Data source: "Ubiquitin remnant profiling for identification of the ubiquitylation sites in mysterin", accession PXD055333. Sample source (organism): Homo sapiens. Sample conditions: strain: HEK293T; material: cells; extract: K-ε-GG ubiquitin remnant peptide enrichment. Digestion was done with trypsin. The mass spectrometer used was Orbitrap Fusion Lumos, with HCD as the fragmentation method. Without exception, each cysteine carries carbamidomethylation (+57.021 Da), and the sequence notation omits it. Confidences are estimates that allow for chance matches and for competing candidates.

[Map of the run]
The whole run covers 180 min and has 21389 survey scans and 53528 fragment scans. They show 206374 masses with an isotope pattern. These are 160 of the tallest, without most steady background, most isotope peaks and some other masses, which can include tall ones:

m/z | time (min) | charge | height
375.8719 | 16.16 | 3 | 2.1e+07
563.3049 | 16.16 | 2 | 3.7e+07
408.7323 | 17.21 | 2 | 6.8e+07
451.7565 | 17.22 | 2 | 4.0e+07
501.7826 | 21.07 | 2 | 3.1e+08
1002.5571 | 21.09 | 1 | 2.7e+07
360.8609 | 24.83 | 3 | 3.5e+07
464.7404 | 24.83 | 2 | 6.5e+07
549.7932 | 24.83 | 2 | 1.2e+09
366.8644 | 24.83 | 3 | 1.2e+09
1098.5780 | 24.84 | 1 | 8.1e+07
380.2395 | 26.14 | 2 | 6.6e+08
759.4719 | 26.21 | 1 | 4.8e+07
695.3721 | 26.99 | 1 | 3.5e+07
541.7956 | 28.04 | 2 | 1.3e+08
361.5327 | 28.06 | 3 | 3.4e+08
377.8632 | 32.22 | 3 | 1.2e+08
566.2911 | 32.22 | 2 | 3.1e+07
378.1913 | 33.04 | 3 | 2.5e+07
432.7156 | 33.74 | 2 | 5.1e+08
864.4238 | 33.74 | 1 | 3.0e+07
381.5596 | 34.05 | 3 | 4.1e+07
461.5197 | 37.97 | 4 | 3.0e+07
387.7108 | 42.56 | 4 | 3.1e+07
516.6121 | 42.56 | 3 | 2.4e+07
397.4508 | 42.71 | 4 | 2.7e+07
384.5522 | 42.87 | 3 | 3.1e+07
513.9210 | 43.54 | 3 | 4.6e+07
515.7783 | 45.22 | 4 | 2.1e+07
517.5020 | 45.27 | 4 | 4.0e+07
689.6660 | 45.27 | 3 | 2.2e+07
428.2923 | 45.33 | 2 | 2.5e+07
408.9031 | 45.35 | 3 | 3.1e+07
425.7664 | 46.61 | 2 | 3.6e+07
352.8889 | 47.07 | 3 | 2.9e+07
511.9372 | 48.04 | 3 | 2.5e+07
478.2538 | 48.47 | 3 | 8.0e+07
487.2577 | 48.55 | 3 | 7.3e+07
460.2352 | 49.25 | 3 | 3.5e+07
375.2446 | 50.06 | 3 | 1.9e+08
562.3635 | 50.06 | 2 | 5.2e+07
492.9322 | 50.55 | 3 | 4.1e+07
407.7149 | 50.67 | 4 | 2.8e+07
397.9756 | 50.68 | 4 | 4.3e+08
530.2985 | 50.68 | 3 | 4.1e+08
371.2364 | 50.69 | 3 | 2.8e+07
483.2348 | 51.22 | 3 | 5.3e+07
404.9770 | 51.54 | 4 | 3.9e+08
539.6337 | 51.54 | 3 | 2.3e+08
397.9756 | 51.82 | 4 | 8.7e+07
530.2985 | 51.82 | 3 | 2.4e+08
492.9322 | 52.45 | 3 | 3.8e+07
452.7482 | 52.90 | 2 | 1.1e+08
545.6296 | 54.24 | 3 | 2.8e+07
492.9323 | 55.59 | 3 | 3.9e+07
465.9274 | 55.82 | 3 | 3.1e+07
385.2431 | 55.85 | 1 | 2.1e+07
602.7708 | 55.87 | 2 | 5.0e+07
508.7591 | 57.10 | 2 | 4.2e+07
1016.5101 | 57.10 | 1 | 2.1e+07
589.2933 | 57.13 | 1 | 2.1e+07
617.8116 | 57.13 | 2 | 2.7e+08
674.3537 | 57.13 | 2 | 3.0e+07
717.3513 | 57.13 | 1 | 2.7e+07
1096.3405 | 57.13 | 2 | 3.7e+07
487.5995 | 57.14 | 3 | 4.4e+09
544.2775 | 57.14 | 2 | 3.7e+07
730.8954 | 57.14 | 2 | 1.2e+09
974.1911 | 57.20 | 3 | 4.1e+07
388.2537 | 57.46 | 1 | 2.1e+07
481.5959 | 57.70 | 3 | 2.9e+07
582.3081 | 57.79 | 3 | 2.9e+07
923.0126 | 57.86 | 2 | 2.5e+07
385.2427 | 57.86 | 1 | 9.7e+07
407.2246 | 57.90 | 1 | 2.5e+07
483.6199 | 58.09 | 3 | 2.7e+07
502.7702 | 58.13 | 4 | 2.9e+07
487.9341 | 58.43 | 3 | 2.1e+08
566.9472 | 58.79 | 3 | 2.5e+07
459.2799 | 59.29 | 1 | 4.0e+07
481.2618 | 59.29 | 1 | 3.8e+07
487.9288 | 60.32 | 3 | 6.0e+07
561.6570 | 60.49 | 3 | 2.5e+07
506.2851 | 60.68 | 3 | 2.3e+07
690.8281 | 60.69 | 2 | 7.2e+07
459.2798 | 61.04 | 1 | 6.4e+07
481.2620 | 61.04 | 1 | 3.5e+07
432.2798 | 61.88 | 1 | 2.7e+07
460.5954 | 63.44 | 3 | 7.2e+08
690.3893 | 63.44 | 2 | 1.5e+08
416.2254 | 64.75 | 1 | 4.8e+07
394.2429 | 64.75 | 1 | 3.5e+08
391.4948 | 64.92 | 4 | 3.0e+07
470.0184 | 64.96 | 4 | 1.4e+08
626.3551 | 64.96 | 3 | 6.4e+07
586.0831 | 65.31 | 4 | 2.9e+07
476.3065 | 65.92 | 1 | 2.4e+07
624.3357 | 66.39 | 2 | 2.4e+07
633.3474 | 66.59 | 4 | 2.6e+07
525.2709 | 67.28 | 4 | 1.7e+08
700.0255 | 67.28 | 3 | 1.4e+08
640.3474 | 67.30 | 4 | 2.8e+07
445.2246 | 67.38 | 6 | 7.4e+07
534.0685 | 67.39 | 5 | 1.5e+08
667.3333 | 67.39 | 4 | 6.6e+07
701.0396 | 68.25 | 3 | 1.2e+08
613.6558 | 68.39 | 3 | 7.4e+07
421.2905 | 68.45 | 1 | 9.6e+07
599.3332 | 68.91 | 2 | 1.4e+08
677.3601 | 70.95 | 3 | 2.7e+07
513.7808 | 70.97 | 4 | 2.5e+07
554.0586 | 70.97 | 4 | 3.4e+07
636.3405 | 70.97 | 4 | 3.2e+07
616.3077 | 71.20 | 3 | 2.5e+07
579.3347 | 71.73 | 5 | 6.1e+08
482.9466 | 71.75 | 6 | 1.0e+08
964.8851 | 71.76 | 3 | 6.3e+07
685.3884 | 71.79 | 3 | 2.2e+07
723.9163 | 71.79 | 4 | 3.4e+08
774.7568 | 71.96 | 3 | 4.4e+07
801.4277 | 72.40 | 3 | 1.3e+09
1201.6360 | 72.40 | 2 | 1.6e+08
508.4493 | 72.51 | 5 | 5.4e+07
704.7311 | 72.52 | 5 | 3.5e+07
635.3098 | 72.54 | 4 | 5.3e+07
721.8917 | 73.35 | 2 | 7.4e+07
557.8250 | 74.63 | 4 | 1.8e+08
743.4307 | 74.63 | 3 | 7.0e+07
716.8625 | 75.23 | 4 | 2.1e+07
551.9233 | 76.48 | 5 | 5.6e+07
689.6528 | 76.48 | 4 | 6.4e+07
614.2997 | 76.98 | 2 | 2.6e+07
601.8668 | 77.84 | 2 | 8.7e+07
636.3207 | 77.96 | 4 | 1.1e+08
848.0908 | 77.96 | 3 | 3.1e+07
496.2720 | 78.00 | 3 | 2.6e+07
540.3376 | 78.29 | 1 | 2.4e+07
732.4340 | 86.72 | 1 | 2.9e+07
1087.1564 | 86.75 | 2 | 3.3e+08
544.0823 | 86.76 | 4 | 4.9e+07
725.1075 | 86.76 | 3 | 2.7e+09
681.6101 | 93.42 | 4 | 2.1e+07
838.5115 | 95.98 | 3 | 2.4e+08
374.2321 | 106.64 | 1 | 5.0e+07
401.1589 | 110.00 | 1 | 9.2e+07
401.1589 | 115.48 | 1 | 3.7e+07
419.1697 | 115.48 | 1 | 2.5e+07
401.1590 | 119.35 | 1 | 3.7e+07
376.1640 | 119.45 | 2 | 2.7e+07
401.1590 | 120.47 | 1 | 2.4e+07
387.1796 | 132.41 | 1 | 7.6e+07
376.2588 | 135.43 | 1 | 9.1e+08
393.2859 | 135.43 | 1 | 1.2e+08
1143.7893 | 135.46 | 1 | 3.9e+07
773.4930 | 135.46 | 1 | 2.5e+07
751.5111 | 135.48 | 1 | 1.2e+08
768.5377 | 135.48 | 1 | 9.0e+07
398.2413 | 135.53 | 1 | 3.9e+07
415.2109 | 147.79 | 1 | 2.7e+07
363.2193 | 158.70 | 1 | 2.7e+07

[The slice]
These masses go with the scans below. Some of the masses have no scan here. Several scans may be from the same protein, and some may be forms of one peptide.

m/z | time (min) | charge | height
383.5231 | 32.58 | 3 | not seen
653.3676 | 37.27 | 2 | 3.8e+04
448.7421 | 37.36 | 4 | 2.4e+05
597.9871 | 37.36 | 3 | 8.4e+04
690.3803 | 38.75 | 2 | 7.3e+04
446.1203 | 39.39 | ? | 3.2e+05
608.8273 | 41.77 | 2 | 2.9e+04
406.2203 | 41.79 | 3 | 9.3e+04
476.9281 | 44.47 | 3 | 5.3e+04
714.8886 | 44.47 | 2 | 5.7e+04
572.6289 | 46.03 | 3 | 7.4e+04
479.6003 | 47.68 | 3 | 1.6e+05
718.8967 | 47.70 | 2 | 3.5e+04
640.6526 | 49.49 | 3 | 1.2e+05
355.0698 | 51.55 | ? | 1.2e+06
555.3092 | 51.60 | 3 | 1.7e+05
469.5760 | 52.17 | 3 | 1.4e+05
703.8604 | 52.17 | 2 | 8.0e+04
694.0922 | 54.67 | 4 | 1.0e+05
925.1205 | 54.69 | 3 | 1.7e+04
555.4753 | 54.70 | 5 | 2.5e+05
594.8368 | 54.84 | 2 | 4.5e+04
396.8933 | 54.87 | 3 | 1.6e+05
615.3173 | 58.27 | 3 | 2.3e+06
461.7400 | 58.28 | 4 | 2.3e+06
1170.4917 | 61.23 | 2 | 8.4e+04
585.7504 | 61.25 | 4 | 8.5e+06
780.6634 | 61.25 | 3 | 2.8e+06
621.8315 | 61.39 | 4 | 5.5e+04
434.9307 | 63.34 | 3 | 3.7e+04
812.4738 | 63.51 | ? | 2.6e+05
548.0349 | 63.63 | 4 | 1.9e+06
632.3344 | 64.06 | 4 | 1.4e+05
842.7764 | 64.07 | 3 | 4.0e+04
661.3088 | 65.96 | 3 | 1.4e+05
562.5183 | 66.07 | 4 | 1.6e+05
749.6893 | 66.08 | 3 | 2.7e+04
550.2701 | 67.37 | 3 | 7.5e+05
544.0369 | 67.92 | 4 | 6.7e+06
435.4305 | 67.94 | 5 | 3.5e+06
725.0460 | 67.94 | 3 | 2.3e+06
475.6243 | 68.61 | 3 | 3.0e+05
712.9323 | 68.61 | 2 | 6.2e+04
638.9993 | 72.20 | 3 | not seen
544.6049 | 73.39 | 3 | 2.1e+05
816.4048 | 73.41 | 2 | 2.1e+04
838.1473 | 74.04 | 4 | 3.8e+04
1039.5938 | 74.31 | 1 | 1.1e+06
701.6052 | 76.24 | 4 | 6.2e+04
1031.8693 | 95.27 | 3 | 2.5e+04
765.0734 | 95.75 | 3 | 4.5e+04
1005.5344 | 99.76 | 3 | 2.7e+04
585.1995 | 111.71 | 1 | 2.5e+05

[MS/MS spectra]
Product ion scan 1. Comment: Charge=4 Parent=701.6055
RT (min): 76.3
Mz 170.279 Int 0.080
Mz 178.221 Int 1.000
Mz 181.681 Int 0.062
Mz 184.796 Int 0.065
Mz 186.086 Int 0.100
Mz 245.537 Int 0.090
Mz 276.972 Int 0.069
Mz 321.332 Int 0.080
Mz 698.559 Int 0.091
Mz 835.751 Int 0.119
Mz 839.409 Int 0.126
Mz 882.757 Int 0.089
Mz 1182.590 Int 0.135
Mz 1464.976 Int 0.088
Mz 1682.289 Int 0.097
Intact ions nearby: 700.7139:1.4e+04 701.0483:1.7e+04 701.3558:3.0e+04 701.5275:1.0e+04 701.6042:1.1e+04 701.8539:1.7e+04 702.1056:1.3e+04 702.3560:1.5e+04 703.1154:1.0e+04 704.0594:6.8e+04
Peaks accounted for:
* 186.086 = b2
* 839.409 = y7
* 1182.590 = y9
Matches: {"ANLLNNEAHAITMQVTK(gg)STQNSFR via the M+1 peak": "60%", "anything else": "40%"}
Source protein: ATP-dependent DNA helicase Q1 (RECQL, P46063), if the peptide is right

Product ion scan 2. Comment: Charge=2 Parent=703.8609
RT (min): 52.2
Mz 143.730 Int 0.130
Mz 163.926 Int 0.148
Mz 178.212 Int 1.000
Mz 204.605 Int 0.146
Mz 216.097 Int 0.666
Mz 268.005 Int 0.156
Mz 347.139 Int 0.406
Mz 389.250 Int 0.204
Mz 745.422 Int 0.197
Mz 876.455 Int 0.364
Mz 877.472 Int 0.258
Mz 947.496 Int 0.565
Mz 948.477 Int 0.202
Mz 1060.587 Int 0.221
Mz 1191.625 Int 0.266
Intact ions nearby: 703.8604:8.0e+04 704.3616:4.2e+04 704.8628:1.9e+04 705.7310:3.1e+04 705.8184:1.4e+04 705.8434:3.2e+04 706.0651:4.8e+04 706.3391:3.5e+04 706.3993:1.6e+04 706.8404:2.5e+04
Peaks accounted for:
* 216.097 = b2
* 347.139 = b3
* 389.250 = y2
* 745.422 = y5
* 876.455 = y6
* 947.496 = y7
* 1060.587 = y8
* 1191.625 = y9
Matches: {"SQMLAMNIEK(gg)K": "85%", "SQMLAMNIEKK(gg)": "10%"}
Source protein: Eukaryotic translation initiation factor 3 subunit E (EIF3E, P60228)

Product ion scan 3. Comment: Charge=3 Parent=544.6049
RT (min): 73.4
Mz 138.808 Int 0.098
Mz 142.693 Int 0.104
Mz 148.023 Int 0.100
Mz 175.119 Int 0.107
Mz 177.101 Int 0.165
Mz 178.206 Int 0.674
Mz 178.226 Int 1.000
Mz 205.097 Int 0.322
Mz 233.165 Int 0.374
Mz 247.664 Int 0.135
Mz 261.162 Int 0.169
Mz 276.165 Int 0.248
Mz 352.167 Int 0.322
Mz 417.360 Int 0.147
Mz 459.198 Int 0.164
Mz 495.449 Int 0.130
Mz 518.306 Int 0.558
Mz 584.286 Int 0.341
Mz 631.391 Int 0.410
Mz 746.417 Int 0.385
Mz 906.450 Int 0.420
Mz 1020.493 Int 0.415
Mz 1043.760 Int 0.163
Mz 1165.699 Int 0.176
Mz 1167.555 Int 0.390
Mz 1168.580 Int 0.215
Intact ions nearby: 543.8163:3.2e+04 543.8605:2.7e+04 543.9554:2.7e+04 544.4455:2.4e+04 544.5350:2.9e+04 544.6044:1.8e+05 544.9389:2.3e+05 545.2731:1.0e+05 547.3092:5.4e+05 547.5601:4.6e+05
Peaks accounted for:
* 175.119 = y1
* 177.101 = a2
* 205.097 = b2
* 233.165 = FI-CO internal
* 261.162 = FI internal
* 276.165 = y2
* 352.167 = b3
* 518.306 = y3
* 584.286 = y8^2+
* 631.391 = y4
* 746.417 = y5
* 906.450 = y6
* 1020.493 = y7
* 1167.555 = y8
Matches: {"FGFIFNCDIK(gg)TR": "99%"}
Source protein: RNA 3'-terminal phosphate cyclase (RTCA, O00442)

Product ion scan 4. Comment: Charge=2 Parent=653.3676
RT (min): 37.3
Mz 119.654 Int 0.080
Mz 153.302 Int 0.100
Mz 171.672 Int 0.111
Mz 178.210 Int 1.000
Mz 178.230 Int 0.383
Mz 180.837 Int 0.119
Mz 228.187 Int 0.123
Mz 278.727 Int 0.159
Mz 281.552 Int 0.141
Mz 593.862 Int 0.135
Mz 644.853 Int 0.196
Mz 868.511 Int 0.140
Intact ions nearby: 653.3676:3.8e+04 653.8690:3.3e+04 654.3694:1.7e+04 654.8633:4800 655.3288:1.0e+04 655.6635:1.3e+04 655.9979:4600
Peaks accounted for:
* 644.853 = precursor-NH3^2+
* 868.511 = b7
Matches: {"RPSSVK(gg)VFSGK": "55%", "anything else": "45%"}
Source protein: Heterogeneous nuclear ribonucleoprotein L (HNRNPL, P14866), if the peptide is right

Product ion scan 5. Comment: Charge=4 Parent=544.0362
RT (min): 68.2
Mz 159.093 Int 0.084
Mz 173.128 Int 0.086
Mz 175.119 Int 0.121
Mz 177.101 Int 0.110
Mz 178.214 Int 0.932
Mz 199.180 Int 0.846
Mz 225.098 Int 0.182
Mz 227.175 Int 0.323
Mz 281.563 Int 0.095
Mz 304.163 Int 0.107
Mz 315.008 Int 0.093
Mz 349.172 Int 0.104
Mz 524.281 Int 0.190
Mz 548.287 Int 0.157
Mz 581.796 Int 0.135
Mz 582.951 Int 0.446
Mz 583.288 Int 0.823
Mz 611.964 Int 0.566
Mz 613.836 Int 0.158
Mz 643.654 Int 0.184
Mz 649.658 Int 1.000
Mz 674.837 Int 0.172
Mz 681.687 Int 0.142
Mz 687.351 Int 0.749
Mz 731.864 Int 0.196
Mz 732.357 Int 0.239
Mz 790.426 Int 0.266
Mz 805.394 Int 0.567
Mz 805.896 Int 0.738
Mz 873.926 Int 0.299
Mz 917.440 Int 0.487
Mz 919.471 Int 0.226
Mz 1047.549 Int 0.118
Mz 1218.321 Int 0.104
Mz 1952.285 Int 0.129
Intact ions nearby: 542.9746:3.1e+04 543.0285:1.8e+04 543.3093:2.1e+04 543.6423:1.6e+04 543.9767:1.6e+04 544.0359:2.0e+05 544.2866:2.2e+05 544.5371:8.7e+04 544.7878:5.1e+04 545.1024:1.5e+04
Peaks accounted for:
* 159.093 = Imm-W
* 175.119 = y1
* 199.180 = a2
* 225.098 = SH internal
* 227.175 = b2
* 304.163 = y2
* 524.281 = y7^2+
* 548.287 = y4
* 581.796 = y8^2+
* 582.951 = y12^3+
* 583.288 = y12^3+ isotope
* 611.964 = y13^3+
* 649.658 = y14^3+
* 674.837 = y9^2+
* 687.351 = y15^3+
* 731.864 = y10^2+
* 790.426 = y5
* 805.394 = y11^2+
* 805.896 = y11^2+ isotope
* 873.926 = y12^2+
* 917.440 = y13^2+
* 919.471 = y6
* 1047.549 = y7
Matches: {"ILLSHFNWDKEK(gg)LMER": "98%"}
Source protein: E3 ubiquitin-protein ligase ARIH1 (ARIH1, Q9Y4X5)

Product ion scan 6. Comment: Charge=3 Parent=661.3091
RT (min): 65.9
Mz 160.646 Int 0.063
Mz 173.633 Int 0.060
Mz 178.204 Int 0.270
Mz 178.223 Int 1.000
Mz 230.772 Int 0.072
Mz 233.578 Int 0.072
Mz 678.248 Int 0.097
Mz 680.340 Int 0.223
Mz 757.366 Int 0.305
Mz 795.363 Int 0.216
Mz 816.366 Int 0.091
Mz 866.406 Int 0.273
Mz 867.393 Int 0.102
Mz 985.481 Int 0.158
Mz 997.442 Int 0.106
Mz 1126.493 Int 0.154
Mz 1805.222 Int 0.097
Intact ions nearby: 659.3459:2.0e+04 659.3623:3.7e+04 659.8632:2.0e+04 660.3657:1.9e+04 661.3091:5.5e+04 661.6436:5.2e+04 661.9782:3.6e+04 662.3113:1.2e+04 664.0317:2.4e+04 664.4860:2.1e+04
Peaks accounted for:
* 680.340 = y6
* 757.366 = b7
* 795.363 = y7
* 866.406 = y8
* 985.481 = b9
* 997.442 = y9
* 1126.493 = y10
Matches: {"SK(gg)PGAAMVEMADGYAVDR": "90%"}
Source protein: Heterogeneous nuclear ribonucleoprotein L (HNRNPL, P14866)

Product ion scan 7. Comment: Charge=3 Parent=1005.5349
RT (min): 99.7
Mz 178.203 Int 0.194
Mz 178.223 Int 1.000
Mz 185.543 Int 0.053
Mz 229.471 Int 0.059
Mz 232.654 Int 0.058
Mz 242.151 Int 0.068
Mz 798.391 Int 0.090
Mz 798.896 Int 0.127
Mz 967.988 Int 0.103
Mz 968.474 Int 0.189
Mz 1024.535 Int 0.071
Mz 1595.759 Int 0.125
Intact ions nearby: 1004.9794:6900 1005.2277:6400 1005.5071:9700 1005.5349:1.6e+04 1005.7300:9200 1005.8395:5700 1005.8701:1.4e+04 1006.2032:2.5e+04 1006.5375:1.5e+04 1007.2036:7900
Peaks accounted for:
* 242.151 = b2
* 798.391 = y12^2+
* 798.896 = y12^2+ isotope
* 967.988 = y15^2+
* 1024.535 = y16^2+
* 1595.759 = y12
Matches: {"LQSNALLVQLPELPSK(gg)NLFFNMNNR": "60%", "anything else": "40%"}
Source protein: Sorting nexin-10 (SNX10, Q9Y5X0), if the peptide is right

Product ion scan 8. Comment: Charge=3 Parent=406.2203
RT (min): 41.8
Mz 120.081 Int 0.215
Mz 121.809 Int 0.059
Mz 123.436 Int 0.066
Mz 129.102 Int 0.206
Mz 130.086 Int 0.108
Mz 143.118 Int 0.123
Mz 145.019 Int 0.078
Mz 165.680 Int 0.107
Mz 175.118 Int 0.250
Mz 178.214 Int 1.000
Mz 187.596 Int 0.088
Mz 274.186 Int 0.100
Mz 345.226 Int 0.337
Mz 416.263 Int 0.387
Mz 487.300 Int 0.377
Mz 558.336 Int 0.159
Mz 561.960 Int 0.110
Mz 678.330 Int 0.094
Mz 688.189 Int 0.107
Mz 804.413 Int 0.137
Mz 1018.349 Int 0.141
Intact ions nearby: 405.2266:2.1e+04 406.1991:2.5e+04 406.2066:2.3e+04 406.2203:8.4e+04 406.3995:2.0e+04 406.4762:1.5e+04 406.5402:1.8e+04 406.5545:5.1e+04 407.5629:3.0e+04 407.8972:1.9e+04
Peaks accounted for:
* 143.118 = a2
* 175.118 = y1
* 274.186 = y2
* 345.226 = y3
* 416.263 = y4
* 487.300 = y5
* 558.336 = y6
* 804.413 = y8
Matches: {"VAK(gg)DMAAAAVR": "99%"}
Source protein: RNA 3'-terminal phosphate cyclase (RTCA, O00442)

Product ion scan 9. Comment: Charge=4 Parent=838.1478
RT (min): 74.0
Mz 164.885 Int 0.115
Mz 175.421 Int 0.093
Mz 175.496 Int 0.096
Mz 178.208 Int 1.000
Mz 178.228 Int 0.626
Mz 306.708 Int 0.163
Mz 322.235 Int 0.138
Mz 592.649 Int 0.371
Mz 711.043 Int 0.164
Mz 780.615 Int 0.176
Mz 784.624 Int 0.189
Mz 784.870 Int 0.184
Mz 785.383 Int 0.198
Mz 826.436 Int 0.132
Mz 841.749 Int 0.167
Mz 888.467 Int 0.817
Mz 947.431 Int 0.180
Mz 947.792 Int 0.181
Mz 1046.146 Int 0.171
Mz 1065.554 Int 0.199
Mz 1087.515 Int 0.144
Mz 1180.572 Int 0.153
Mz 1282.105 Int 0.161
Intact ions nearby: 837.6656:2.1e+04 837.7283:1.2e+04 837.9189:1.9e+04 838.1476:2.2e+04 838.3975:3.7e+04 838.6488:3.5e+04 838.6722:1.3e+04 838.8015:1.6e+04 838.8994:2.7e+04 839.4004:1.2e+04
Peaks accounted for:
* 592.649 = y13^3+
* 784.624 = y26^4+
* 784.870 = y26^4+ isotope
* 888.467 = y13^2+
* 1065.554 = y17^2+
* 1180.572 = y19^2+
Matches: {"VDPSLM(ox)EDSDDGPSLPTK(gg)QNEEFRPFIR": "60%", "anything else": "40%"}
Source protein: Protein RER1 (RER1, O15258), if the peptide is right

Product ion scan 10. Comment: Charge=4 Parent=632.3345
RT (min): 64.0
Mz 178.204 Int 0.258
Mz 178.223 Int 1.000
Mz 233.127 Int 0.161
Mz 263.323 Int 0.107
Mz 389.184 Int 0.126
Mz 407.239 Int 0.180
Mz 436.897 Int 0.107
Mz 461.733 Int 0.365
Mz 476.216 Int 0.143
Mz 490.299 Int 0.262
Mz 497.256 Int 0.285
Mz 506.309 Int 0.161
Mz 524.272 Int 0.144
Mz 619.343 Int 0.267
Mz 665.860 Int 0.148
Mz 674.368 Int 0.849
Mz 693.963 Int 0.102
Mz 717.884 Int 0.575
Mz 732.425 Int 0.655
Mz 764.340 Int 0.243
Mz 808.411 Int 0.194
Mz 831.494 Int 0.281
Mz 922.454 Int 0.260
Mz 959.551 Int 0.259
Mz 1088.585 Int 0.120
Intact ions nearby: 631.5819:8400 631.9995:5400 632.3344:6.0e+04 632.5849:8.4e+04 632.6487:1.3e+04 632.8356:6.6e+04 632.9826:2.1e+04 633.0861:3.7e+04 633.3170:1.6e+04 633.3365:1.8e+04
Peaks accounted for:
* 389.184 = PYQ internal
* 407.239 = b4
* 461.733 = b9^2+
* 476.216 = SPYQ internal
* 490.299 = y3
* 497.256 = b10^2+
* 506.309 = b5
* 619.343 = y4
* 665.860 = y10-NH3^2+
* 674.368 = y10^2+
* 717.884 = y11^2+
* 732.425 = y5
* 808.411 = b8
* 831.494 = y6
* 922.454 = b9
* 959.551 = y7
Matches: {"LGHVVMGNNAVSPYQQVIEK(gg)TK": "99%"}
Source protein: Eukaryotic translation initiation factor 3 subunit E (EIF3E, P60228)

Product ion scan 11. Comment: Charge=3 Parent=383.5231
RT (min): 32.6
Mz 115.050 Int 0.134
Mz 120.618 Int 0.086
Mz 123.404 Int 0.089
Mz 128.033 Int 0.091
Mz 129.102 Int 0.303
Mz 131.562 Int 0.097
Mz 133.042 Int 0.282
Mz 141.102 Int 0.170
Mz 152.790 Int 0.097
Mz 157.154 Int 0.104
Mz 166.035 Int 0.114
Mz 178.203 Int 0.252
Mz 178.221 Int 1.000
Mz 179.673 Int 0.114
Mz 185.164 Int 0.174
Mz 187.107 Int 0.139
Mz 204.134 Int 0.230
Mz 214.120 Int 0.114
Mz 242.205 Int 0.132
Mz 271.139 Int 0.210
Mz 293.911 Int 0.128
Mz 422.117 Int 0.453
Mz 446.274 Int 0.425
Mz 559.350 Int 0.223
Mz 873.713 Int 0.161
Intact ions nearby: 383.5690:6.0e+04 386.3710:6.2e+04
Peaks accounted for:
* 129.102 = y1-H2O
* 133.042 = a1
* 187.107 = y2-NH3
* 204.134 = y2
* 422.117 = b3
* 446.274 = y3
* 559.350 = y4
Matches: {"CTCPALK(gg)GK": "99%"}
Source protein: Chromodomain-helicase-DNA-binding protein 4 (CHD4, Q14839)

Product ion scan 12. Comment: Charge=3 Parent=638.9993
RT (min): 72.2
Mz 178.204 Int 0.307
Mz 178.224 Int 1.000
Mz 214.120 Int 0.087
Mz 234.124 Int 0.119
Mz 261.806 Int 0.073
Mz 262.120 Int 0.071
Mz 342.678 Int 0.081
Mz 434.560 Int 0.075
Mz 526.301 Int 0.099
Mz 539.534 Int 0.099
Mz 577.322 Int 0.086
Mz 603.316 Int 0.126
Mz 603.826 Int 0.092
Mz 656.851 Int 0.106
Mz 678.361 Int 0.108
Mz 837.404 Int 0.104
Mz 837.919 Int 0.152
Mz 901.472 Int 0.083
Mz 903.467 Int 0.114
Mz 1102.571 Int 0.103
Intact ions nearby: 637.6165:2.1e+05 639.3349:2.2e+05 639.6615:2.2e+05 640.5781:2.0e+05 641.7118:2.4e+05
Peaks accounted for:
* 234.124 = a2
* 262.120 = b2
* 656.851 = y11^2+
* 903.467 = y7
* 1102.571 = y9
Matches: {"NFINNPLAQADWAAK(gg)K": "85%", "anything else": "15%"}
Source protein: Myosin-9 (MYH9, P35579)

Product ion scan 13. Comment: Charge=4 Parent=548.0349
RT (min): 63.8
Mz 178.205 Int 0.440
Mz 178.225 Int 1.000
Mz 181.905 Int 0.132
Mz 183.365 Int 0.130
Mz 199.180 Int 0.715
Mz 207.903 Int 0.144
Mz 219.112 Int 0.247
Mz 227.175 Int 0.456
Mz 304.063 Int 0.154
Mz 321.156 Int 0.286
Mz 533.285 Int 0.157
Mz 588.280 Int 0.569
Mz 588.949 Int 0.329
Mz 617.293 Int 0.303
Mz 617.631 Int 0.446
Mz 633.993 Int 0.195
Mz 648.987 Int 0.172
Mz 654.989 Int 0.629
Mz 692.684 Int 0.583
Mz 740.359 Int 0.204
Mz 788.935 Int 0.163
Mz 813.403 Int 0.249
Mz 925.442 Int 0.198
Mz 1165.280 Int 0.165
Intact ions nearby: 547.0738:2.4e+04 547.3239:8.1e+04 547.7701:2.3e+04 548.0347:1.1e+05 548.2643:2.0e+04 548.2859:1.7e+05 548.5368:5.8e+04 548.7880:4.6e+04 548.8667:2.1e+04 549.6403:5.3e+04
Compared with scan 5, the neutral mass is about 15.99 Da heavier. Shared peaks include scan 5's b2. Shifted by that mass, divided by the ion's charge: that scan's y11^2+ to 813.403, y12^3+ to 588.280, y13^2+ to 925.442, y13^3+ to 617.293, y14^3+ to 654.989.
Peaks accounted for:
* 199.180 = a2
* 227.175 = b2
* 588.280 = y12^3+
* 617.293 = y13^3+
* 617.631 = y13^3+ isotope
* 654.989 = y14^3+
* 692.684 = y15^3+
* 740.359 = b11-H2O^2+
* 813.403 = y11^2+
* 925.442 = y13^2+
Matches: {"ILLSHFNWDK(gg)EKLM(ox)ER": "55%", "ILLSHFNWDKEK(gg)LM(ox)ER": "35%"}
Source protein: E3 ubiquitin-protein ligase ARIH1 (ARIH1, Q9Y4X5)

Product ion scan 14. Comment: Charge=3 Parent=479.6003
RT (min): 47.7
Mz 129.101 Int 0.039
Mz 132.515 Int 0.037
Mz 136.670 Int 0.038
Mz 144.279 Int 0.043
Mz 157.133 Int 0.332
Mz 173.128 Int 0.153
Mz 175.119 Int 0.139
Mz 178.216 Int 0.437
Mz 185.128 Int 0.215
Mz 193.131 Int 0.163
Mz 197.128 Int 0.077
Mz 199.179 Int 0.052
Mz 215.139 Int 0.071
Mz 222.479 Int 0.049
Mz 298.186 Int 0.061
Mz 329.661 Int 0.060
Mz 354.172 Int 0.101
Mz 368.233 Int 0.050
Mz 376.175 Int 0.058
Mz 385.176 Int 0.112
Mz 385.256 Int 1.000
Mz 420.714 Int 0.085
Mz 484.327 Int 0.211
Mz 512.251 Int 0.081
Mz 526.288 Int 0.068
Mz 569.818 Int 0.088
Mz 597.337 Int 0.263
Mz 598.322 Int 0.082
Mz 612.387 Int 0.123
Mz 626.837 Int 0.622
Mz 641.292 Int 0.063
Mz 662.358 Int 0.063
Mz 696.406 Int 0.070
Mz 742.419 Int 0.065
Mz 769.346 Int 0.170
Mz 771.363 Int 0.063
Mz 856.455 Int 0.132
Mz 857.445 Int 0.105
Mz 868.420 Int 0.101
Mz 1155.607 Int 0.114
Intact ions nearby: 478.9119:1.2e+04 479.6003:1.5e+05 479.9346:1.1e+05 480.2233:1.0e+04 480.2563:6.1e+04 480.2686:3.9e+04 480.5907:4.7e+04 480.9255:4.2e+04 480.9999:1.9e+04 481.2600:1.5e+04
Peaks accounted for:
* 157.133 = a2
* 175.119 = y1
* 185.128 = b2
* 193.131 = y3^2+
* 197.128 = VP internal
* 298.186 = y5-NH3^2+
* 368.233 = y3-NH3
* 385.256 = y3
* 484.327 = y4
* 512.251 = PGK(gg)D internal
* 612.387 = y5
* 626.837 = y10^2+
* 641.292 = PGK(gg)DE internal
* 662.358 = y11^2+
* 769.346 = PGK(gg)DEQ internal
* 856.455 = y7
* 1155.607 = y9
Matches: {"LAPGK(gg)DEQVPIR": "99%"}
Source protein: Solute carrier family 52, riboflavin transporter, member 2 (SLC52A2, Q9HAB3)

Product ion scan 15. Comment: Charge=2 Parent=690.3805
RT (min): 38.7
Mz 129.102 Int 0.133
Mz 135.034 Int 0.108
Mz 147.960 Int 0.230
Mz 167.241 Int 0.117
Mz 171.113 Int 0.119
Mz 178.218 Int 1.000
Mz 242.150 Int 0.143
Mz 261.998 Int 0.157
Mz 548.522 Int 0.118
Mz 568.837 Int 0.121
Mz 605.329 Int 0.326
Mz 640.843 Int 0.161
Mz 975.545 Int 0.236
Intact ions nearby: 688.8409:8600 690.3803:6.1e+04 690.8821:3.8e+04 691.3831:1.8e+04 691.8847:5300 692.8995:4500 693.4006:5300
Peaks accounted for:
* 129.102 = y1-H2O
* 171.113 = b2
* 242.150 = b3
* 605.329 = y9^2+
* 640.843 = y10^2+
* 975.545 = y7
Matches: {"VAAYDK(gg)LEKTK": "45%", "VAAYDKLEK(gg)TK": "40%", "anything else": "15%"}
Source protein: Myosin-9 (MYH9, P35579)

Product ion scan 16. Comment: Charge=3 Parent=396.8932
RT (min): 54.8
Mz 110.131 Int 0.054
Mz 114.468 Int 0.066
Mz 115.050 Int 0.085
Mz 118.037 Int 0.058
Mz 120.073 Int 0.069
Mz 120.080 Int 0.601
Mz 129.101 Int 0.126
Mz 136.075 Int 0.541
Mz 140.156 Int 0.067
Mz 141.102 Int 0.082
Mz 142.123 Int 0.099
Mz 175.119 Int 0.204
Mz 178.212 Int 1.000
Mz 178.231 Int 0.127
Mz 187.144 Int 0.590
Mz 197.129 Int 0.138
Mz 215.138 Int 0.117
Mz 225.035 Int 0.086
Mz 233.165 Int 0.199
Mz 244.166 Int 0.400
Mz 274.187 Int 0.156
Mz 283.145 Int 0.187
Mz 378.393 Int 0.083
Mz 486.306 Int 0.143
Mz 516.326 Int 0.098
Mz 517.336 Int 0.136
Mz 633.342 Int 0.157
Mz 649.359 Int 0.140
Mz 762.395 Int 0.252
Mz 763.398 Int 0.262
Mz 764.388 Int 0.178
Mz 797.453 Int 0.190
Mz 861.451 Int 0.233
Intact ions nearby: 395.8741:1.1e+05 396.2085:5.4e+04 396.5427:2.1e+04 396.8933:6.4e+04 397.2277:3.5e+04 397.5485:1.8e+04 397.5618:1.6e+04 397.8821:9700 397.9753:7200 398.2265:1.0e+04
Peaks accounted for:
* 129.101 = y1-H2O
* 187.144 = a2
* 197.129 = b2-H2O
* 215.138 = b2
* 244.166 = y2
* 486.306 = y3
* 633.342 = y4
* 797.453 = y6-CH4SO
* 861.451 = y6
Matches: {"LTLDLM(ox)K(gg)PK": "99%"}
Source protein: Ankyrin repeat domain-containing protein 13A (ANKRD13A, Q8IZ07)

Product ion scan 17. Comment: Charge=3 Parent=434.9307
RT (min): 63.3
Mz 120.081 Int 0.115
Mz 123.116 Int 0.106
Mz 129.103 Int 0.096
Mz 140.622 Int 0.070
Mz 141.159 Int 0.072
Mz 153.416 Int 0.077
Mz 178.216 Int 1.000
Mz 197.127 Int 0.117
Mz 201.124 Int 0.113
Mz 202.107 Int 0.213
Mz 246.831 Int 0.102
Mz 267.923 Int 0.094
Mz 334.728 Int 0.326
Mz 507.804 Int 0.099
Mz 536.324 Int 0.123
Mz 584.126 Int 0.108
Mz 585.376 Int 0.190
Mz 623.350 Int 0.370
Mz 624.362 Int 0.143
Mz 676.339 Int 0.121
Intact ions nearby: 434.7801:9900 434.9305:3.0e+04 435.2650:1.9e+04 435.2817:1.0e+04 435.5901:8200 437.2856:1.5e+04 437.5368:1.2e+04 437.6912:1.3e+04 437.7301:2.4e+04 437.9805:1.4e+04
Peaks accounted for: no ion series assigned
Matches: not identified

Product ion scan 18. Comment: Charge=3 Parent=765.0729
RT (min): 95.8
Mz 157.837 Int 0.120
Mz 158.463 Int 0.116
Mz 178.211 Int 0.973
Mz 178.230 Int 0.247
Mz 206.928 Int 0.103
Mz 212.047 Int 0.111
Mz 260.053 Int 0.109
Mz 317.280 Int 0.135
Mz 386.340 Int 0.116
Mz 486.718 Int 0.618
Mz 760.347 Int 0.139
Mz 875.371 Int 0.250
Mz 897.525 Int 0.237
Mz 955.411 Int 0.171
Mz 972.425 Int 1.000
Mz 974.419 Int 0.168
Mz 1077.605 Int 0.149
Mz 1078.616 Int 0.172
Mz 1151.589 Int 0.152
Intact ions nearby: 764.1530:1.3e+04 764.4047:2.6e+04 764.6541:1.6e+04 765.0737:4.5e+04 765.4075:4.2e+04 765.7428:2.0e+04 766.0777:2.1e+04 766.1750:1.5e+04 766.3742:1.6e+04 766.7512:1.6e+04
Peaks accounted for: no ion series assigned
Matches: no confident match

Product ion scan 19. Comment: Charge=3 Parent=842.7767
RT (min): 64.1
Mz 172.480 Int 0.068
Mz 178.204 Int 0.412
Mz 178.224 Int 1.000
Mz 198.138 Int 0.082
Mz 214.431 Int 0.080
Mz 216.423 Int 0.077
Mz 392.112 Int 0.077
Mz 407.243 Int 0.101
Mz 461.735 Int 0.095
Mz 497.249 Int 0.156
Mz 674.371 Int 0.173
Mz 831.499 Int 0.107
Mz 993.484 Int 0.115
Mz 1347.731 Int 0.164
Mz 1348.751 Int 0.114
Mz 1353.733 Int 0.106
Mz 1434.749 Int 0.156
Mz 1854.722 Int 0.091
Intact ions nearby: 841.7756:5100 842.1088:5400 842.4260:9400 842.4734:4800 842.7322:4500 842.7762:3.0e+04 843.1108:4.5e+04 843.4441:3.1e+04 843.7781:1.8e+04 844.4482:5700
The same neutral mass as scan 10, in a different charge state and at about the same time. Recurring here: scan 10's b4, b9^2+, b10^2+, y6 and y10^2+.
Peaks accounted for:
* 407.243 = b4
* 461.735 = b9^2+
* 497.249 = b10^2+
* 674.371 = y10^2+
* 831.499 = y6
* 993.484 = b10
* 1347.731 = y10
* 1434.749 = y11
Matches: {"LGHVVMGNNAVSPYQQVIEK(gg)TK": "85%", "anything else": "15%"}
Source protein: Eukaryotic translation initiation factor 3 subunit E (EIF3E, P60228)

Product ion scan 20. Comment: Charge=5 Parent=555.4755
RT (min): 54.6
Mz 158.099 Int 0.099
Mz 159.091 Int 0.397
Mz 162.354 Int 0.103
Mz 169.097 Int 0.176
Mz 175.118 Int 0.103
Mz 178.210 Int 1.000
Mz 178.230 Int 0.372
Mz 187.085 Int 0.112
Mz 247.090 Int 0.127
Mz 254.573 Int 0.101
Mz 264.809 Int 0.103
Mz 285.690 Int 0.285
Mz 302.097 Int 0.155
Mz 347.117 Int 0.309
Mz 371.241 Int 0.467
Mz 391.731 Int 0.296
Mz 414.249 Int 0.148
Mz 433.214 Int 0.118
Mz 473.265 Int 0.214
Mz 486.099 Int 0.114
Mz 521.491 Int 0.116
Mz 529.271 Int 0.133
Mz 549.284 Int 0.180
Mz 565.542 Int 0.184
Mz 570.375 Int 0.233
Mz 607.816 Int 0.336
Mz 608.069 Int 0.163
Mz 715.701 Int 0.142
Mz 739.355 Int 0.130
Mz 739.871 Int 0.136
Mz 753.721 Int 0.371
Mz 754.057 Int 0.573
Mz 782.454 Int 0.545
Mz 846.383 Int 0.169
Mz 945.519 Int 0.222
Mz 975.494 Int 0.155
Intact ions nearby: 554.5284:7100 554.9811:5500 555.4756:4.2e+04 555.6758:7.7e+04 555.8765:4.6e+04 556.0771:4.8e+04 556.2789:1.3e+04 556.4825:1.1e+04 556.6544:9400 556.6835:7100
Peaks accounted for:
* 159.091 = Imm-W
* 169.097 = PA internal
* 175.118 = y1
* 285.690 = y5^2+
* 347.117 = b2
* 371.241 = y3
* 391.731 = y7^2+
* 473.265 = y8^2+
* 570.375 = y5
* 753.721 = y18^3+
* 754.057 = y18^3+ isotope
* 782.454 = y7
* 945.519 = y8
Matches: {"WCPAPDCHHVVK(gg)VQYPDAKPVR": "90%"}
Source protein: E3 ubiquitin-protein ligase ARIH1 (ARIH1, Q9Y4X5)

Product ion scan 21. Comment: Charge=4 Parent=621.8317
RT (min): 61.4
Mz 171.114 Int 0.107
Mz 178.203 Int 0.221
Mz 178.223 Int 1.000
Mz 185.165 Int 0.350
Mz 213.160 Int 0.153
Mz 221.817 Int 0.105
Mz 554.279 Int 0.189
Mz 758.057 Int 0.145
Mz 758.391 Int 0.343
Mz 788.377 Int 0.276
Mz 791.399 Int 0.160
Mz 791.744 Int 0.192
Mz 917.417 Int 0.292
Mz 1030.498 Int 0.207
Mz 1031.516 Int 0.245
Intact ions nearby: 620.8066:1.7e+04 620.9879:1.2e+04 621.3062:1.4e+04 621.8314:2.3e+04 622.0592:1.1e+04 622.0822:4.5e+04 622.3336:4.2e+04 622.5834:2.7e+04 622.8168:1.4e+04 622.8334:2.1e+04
Peaks accounted for:
* 171.114 = VA internal
* 185.165 = a2
* 213.160 = b2
* 554.279 = y5
* 758.057 = y20^3+
* 758.391 = y20^3+ isotope
* 788.377 = y7
* 917.417 = y8
* 1030.498 = y9
Matches: {"LVAVSK(gg)TKPADMVIEAYGHGQR": "30%", "LVAVSKTK(gg)PADMVIEAYGHGQR": "30%", "anything else": "40%"}
Source protein: Pyridoxal phosphate homeostasis protein (PLPBP, O94903), if the peptide is right

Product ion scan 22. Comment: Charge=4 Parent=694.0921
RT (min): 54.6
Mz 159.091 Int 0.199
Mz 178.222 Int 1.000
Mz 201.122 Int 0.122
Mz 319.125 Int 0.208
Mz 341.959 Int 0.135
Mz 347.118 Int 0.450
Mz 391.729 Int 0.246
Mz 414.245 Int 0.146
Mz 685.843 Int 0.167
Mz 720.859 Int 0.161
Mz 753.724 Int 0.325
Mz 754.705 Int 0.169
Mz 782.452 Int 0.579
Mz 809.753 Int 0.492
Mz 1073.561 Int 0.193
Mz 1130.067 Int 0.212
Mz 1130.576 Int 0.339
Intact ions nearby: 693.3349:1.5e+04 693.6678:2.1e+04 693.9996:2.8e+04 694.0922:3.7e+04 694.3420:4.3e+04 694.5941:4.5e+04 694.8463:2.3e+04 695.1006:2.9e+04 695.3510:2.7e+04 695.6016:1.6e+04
The same neutral mass as scan 20, at another charge and at about the same time. Shared peaks include that scan's b2, y7, y7^2+ and y18^3+.
Peaks accounted for:
* 159.091 = Imm-W
* 319.125 = a2
* 347.118 = b2
* 391.729 = y7^2+
* 753.724 = y18^3+
* 782.452 = y7
* 809.753 = y20^3+
* 1073.561 = y9
* 1130.067 = y18^2+
* 1130.576 = y18^2+ isotope
Matches: {"WCPAPDCHHVVK(gg)VQYPDAKPVR": "60%", "anything else": "40%"}
Source protein: E3 ubiquitin-protein ligase ARIH1 (ARIH1, Q9Y4X5), if the peptide is right

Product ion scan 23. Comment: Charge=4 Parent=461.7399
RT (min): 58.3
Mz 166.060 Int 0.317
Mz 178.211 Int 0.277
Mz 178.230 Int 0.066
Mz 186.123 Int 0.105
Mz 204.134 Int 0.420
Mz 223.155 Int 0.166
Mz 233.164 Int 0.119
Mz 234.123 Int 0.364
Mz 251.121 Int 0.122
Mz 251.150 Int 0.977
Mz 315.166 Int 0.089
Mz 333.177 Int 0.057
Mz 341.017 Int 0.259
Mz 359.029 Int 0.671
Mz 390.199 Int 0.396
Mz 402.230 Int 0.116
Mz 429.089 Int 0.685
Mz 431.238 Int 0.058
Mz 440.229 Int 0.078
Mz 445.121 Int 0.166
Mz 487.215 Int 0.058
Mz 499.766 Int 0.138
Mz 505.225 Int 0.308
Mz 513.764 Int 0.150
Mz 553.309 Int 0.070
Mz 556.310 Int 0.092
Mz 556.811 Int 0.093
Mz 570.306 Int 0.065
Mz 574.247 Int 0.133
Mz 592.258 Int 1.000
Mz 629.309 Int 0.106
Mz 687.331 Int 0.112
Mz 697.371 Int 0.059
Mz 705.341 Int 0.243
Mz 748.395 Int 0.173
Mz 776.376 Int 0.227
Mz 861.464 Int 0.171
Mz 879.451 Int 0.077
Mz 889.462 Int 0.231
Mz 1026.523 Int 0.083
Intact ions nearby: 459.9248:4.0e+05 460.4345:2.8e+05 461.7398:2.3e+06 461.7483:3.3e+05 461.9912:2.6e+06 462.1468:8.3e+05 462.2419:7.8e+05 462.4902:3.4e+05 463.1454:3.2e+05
Peaks accounted for:
* 186.123 = y2-H2O
* 204.134 = y2
* 223.155 = a2
* 251.150 = b2
* 315.166 = y3-H2O
* 333.177 = y3
* 390.199 = y4
* 431.238 = b4-H2O
* 440.229 = b7^2+
* 487.215 = y5-H2O
* 505.225 = y5
* 513.764 = b8^2+
* 570.306 = b9^2+
* 574.247 = y6-H2O
* 592.258 = y6
* 629.309 = PTGK(gg)M internal
* 687.331 = y7-H2O
* 705.341 = y7
* 776.376 = PTGK(gg)MF internal
* 879.451 = b7
* 1026.523 = b8
Matches: {"IHPTGK(gg)MFILSDGEGK": "99%"}
Source protein: Replication protein A 14 kDa subunit (RPA3, P35244)

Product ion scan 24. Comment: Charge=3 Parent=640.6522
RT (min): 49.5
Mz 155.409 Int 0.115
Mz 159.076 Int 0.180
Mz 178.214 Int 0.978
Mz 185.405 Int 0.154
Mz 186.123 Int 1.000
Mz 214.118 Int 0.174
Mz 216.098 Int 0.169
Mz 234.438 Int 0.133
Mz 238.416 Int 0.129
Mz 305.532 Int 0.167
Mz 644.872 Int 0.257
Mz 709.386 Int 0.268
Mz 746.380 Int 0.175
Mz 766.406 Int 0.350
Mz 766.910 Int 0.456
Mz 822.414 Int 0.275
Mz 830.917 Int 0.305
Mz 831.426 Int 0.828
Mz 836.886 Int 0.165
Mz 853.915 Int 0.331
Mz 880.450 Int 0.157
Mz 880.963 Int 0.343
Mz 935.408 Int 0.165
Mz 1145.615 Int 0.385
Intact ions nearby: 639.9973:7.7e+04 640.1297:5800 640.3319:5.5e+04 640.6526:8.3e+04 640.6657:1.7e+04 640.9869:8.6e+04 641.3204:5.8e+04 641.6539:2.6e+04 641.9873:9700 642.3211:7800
Peaks accounted for:
* 186.123 = a2
* 214.118 = b2
* 746.380 = y12^2+
* 853.915 = y14^2+
* 1145.615 = y9
Matches: {"NVSQSQMAKLNQQMAK(gg)": "45%", "NVSQSQMAK(gg)LNQQMAK": "15%", "anything else": "40%"}
Source protein: Signal recognition particle subunit SRP54 (SRP54, P61011), if the peptide is right

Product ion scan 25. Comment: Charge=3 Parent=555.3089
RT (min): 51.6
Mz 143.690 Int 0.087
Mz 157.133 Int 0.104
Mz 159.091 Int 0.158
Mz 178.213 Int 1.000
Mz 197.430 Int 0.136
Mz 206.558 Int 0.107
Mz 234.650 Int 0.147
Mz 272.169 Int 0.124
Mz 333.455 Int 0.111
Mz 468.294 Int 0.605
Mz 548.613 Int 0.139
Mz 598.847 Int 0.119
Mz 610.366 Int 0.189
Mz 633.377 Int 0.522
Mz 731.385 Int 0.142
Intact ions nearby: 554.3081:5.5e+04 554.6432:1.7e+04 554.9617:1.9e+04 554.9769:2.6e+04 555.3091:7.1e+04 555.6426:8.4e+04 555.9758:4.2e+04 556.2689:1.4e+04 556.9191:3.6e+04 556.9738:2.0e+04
Peaks accounted for:
* 157.133 = a2
* 234.650 = y4^2+
* 272.169 = y2
* 468.294 = y4
* 610.366 = y6
* 731.385 = y12-H2O^2+
Matches: {"LAQK(gg)LEQEAAPVPR": "60%", "anything else": "40%"}
Source protein: Leucine-zipper-like transcriptional regulator 1 (LZTR1, Q8N653), if the peptide is right

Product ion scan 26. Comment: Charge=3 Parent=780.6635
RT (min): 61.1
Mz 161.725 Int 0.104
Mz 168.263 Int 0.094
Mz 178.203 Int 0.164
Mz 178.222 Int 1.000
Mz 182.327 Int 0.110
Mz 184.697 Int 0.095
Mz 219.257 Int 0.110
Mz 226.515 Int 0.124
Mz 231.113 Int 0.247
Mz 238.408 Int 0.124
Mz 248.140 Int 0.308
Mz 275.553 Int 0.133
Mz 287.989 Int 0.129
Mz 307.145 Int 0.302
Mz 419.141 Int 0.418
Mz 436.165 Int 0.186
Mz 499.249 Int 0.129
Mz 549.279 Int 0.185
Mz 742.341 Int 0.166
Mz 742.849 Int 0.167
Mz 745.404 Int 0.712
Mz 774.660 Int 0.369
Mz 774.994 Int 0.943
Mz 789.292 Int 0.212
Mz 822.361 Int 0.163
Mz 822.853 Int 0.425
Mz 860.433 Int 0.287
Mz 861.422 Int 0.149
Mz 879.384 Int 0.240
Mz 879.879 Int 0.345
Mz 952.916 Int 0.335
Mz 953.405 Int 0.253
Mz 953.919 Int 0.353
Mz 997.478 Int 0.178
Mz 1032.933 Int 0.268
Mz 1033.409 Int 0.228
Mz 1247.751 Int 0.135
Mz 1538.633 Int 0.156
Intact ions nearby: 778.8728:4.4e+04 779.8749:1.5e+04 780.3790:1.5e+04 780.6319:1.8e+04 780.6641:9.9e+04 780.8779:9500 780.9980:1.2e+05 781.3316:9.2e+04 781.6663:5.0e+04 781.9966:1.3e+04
Peaks accounted for:
* 248.140 = a2
* 307.145 = y2
* 419.141 = b3-NH3
* 436.165 = b3
* 499.249 = y7^2+
* 549.279 = y3
* 742.341 = y11^2+
* 742.849 = y11^2+ isotope
* 745.404 = y5
* 774.660 = precursor-H2O^3+
* 774.994 = precursor-NH3^3+
* 789.292 = b12-H2O^2+
* 822.361 = y12^2+
* 860.433 = y6
* 879.384 = y13^2+
* 879.879 = y13^2+ isotope
* 952.916 = y14^2+
* 997.478 = y7
* 1032.933 = y15^2+
Matches: {"QFCFNCGENWHDPVK(gg)CK": "98%"}
Source protein: E3 ubiquitin-protein ligase ARIH1 (ARIH1, Q9Y4X5)

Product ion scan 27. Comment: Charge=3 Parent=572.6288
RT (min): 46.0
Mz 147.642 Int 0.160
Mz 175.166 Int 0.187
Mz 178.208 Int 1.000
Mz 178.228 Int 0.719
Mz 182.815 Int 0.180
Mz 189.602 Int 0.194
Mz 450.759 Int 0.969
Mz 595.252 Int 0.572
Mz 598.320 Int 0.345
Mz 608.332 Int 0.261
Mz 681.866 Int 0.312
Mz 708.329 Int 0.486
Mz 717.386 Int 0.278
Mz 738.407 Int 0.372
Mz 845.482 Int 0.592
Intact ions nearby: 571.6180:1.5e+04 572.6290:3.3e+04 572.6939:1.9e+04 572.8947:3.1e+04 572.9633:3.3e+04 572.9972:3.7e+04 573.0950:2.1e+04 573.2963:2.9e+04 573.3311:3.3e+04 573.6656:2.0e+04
Peaks accounted for:
* 595.252 = b6
* 708.329 = b7
* 845.482 = y6
Matches: {"HAAEGEIYTK(gg)LNQK": "40%", "HAAEGEIYTKLNQK(gg)": "15%", "anything else": "45%"}
Source protein: Exocyst complex component 6 (EXOC6, Q8TAG9), if the peptide is right

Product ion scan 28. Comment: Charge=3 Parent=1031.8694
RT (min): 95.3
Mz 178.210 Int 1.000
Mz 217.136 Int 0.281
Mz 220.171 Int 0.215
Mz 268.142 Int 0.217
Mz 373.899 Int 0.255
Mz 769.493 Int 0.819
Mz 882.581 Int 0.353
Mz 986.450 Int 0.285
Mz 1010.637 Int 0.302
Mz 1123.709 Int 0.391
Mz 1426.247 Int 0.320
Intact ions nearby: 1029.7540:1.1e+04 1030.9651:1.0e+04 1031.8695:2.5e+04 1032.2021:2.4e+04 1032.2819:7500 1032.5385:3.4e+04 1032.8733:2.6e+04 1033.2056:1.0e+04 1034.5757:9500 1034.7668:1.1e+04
Peaks accounted for:
* 217.136 = a2
* 769.493 = y6
* 882.581 = y7
* 1010.637 = y8
* 1123.709 = y9
Matches: {"MLQDDDDTVHLPFEGGSLLQIPVK(gg)ALK": "55%", "anything else": "45%"}
Source protein: Isoform 6 of Sodium bicarbonate cotransporter 3 (SLC4A7, Q9Y6M7-6) (or a close relative), if the peptide is right

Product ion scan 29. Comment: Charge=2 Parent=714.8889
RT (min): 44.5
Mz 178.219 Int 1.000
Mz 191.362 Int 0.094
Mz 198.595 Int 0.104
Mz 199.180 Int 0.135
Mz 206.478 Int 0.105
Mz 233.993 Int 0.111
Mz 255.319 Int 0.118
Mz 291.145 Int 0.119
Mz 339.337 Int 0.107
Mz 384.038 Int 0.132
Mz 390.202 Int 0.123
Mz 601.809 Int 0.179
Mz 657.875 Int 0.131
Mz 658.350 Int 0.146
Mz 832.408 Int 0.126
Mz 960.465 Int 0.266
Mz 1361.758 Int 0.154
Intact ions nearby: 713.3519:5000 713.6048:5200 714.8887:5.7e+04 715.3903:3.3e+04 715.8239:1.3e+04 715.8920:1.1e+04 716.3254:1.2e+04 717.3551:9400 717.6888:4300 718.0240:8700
Peaks accounted for:
* 199.180 = a2
* 390.202 = y3
* 601.809 = y9^2+
* 658.350 = y10^2+
* 832.408 = y7
* 960.465 = y8
Matches: {"ILK(gg)QAEELNEK": "99%"}
Source protein: ATP-dependent DNA helicase Q1 (RECQL, P46063)

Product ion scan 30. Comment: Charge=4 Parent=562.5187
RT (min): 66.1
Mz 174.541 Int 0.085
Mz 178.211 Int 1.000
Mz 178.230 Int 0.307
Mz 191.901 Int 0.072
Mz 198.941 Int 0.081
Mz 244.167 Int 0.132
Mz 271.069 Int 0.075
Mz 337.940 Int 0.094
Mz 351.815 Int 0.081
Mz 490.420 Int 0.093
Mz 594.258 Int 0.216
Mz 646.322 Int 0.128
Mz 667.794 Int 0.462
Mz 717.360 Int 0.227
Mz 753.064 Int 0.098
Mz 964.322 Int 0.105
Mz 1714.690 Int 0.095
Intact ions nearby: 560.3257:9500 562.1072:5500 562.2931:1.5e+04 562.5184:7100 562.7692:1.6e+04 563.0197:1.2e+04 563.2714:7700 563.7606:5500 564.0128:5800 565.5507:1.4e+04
Peaks accounted for:
* 244.167 = y2
* 594.258 = b8^2+
* 646.322 = y6
* 667.794 = b9^2+
* 717.360 = y7
Matches: {"K(gg)CCNHPYLFPVAAMEAPK": "90%"}
Source protein: Chromodomain-helicase-DNA-binding protein 4 (CHD4, Q14839)

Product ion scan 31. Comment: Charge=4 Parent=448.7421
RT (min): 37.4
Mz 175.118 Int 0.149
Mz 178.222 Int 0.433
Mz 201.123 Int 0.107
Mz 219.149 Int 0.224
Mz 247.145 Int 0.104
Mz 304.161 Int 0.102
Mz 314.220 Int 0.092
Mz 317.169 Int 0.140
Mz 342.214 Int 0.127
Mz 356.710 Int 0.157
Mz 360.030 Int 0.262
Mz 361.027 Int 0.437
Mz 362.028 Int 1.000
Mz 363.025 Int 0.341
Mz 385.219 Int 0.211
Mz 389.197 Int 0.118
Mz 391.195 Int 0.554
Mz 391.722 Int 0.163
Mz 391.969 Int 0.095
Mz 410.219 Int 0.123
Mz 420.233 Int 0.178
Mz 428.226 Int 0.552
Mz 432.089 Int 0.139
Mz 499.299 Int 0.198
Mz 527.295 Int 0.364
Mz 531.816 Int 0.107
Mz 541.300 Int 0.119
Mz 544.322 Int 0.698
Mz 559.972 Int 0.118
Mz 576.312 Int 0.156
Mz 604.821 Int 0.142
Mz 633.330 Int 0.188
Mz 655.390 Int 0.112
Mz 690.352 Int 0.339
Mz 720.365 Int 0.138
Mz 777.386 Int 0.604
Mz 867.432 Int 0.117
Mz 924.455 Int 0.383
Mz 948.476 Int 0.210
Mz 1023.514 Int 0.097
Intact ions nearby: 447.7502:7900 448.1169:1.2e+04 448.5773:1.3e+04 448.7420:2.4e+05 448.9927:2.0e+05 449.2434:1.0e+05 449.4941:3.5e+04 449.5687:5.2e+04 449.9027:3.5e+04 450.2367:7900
Peaks accounted for:
* 175.118 = y1
* 304.161 = y2
* 317.169 = y4^2+
* 385.219 = b6^2+
* 389.197 = y6^2+
* 391.195 = y3
* 410.219 = b4-H2O
* 428.226 = b4
* 499.299 = a5
* 527.295 = b5
* 576.312 = K(gg)VFS internal
* 633.330 = y4
* 690.352 = y5
* 777.386 = y6
* 924.455 = y7
* 1023.514 = y8
Matches: {"RPSSVK(gg)VFSGK(gg)SER": "85%", "anything else": "15%"}
Source protein: Heterogeneous nuclear ribonucleoprotein L (HNRNPL, P14866)

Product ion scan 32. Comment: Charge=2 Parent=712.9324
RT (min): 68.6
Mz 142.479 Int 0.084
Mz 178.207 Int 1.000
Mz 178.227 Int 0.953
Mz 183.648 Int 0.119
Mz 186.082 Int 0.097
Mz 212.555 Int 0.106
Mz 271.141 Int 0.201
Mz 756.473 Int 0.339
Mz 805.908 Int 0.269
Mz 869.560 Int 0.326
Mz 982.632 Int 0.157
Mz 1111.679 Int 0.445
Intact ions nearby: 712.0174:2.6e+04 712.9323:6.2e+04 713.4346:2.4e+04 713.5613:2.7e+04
Peaks accounted for:
* 756.473 = y7
* 869.560 = y8
* 982.632 = y9
* 1111.679 = y10
Matches: {"AK(gg)ELLGQGLLLR": "90%"}
Source protein: Eukaryotic translation initiation factor 3 subunit C-like protein (EIF3CL, B5ME19) (or a close relative)

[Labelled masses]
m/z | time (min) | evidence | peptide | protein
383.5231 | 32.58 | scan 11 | CTCPALK(gg)GK | CHD4
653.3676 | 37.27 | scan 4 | RPSSVK(gg)VFSGK (uncertain) | HNRNPL, if the peptide is right
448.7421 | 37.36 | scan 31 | RPSSVK(gg)VFSGK(gg)SER | HNRNPL
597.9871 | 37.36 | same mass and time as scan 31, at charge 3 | RPSSVK(gg)VFSGK(gg)SER | HNRNPL
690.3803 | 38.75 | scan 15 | VAAYDK(gg)LEKTK (site uncertain) | MYH9
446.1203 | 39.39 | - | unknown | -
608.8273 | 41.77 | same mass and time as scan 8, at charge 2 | VAK(gg)DMAAAAVR | RTCA
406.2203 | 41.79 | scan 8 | VAK(gg)DMAAAAVR | RTCA
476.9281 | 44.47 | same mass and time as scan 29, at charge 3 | ILK(gg)QAEELNEK | RECQL
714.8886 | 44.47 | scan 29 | ILK(gg)QAEELNEK | RECQL
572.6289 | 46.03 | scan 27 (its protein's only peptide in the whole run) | HAAEGEIYTK(gg)LNQK (only a guess) | EXOC6, if the peptide is right (rests on one peptide)
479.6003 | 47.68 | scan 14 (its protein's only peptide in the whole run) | LAPGK(gg)DEQVPIR | SLC52A2 (rests on one peptide)
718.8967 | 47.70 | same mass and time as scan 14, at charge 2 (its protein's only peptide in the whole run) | LAPGK(gg)DEQVPIR | SLC52A2 (rests on one peptide)
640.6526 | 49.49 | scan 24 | NVSQSQMAKLNQQMAK(gg) (only a guess) | SRP54, if the peptide is right
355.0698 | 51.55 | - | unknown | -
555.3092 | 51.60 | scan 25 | LAQK(gg)LEQEAAPVPR (uncertain) | LZTR1, if the peptide is right
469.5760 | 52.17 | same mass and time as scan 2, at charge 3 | SQMLAMNIEK(gg)K (site uncertain) | EIF3E
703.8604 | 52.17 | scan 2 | SQMLAMNIEK(gg)K (site uncertain) | EIF3E
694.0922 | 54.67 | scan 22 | WCPAPDCHHVVK(gg)VQYPDAKPVR (uncertain) | ARIH1, if the peptide is right
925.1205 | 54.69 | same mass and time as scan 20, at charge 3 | WCPAPDCHHVVK(gg)VQYPDAKPVR | ARIH1
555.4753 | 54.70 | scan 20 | WCPAPDCHHVVK(gg)VQYPDAKPVR | ARIH1
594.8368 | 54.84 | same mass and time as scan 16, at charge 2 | LTLDLM(ox)K(gg)PK | ANKRD13A
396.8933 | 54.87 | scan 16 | LTLDLM(ox)K(gg)PK | ANKRD13A
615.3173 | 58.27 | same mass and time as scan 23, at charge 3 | IHPTGK(gg)MFILSDGEGK | RPA3
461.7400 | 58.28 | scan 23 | IHPTGK(gg)MFILSDGEGK | RPA3
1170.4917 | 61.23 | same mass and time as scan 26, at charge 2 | QFCFNCGENWHDPVK(gg)CK | ARIH1
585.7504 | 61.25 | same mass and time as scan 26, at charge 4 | QFCFNCGENWHDPVK(gg)CK | ARIH1
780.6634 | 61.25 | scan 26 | QFCFNCGENWHDPVK(gg)CK | ARIH1
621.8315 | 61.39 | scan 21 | LVAVSK(gg)TKPADMVIEAYGHGQR (only a guess) | PLPBP, if the peptide is right
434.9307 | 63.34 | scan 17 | unknown | -
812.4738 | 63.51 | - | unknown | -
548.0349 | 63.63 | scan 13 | ILLSHFNWDK(gg)EKLM(ox)ER (site uncertain) | ARIH1
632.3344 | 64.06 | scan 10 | LGHVVMGNNAVSPYQQVIEK(gg)TK | EIF3E
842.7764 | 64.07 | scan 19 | LGHVVMGNNAVSPYQQVIEK(gg)TK | EIF3E
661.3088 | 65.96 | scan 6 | SK(gg)PGAAMVEMADGYAVDR | HNRNPL
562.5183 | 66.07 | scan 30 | K(gg)CCNHPYLFPVAAMEAPK | CHD4
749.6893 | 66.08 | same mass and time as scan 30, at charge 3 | K(gg)CCNHPYLFPVAAMEAPK | CHD4
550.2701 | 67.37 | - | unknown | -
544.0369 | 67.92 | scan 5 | ILLSHFNWDKEK(gg)LMER | ARIH1
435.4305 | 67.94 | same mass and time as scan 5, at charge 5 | ILLSHFNWDKEK(gg)LMER | ARIH1
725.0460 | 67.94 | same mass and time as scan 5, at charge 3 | ILLSHFNWDKEK(gg)LMER | ARIH1
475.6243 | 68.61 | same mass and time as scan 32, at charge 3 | AK(gg)ELLGQGLLLR | EIF3CL (or a close relative)
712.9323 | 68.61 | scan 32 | AK(gg)ELLGQGLLLR | EIF3CL (or a close relative)
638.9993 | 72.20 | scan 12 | NFINNPLAQADWAAK(gg)K | MYH9
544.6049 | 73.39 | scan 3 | FGFIFNCDIK(gg)TR | RTCA
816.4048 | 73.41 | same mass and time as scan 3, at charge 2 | FGFIFNCDIK(gg)TR | RTCA
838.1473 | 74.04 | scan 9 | VDPSLM(ox)EDSDDGPSLPTK(gg)QNEEFRPFIR (uncertain) | RER1, if the peptide is right
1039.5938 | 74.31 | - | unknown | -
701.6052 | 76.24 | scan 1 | ANLLNNEAHAITMQVTK(gg)STQNSFR via the M+1 peak (uncertain) | RECQL, if the peptide is right
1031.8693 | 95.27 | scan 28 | MLQDDDDTVHLPFEGGSLLQIPVK(gg)ALK (uncertain) | SLC4A7 (or a close relative), if the peptide is right
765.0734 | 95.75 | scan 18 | unknown | -
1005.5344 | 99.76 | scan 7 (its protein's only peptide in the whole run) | LQSNALLVQLPELPSK(gg)NLFFNMNNR (uncertain) | SNX10, if the peptide is right (rests on one peptide)
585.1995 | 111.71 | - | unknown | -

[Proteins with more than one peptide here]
- Scans 2, 10 and 19: 2 peptides of Eukaryotic translation initiation factor 3 subunit E (EIF3E, P60228). These scans cover residues 388-409 and 415-425 of its 445 residues.
- Scans 3 and 8: 2 peptides of RNA 3'-terminal phosphate cyclase (RTCA, O00442). These scans cover residues 147-158 and 206-216 of its 366 residues.
- Scans 5, 13, 20 and 26: 3 peptides of E3 ubiquitin-protein ligase ARIH1 (ARIH1, Q9Y4X5). These scans cover residues 133-148, 275-296 and 302-318 of its 557 residues. Scan 22 may belong here too.
- Scans 6 and 31: 2 peptides of Heterogeneous nuclear ribonucleoprotein L (HNRNPL, P14866). These scans cover residues 417-434 and 528-541 of its 589 residues. Scan 4 may belong here too.
- Scans 11 and 30: 2 peptides of Chromodomain-helicase-DNA-binding protein 4 (CHD4, Q14839). These scans cover residues 493-501 and 1017-1034 of its 1912 residues.
- Scans 12 and 15: 2 peptides of Myosin-9 (MYH9, P35579). These scans cover residues 15-30 and 1405-1415 of its 1960 residues.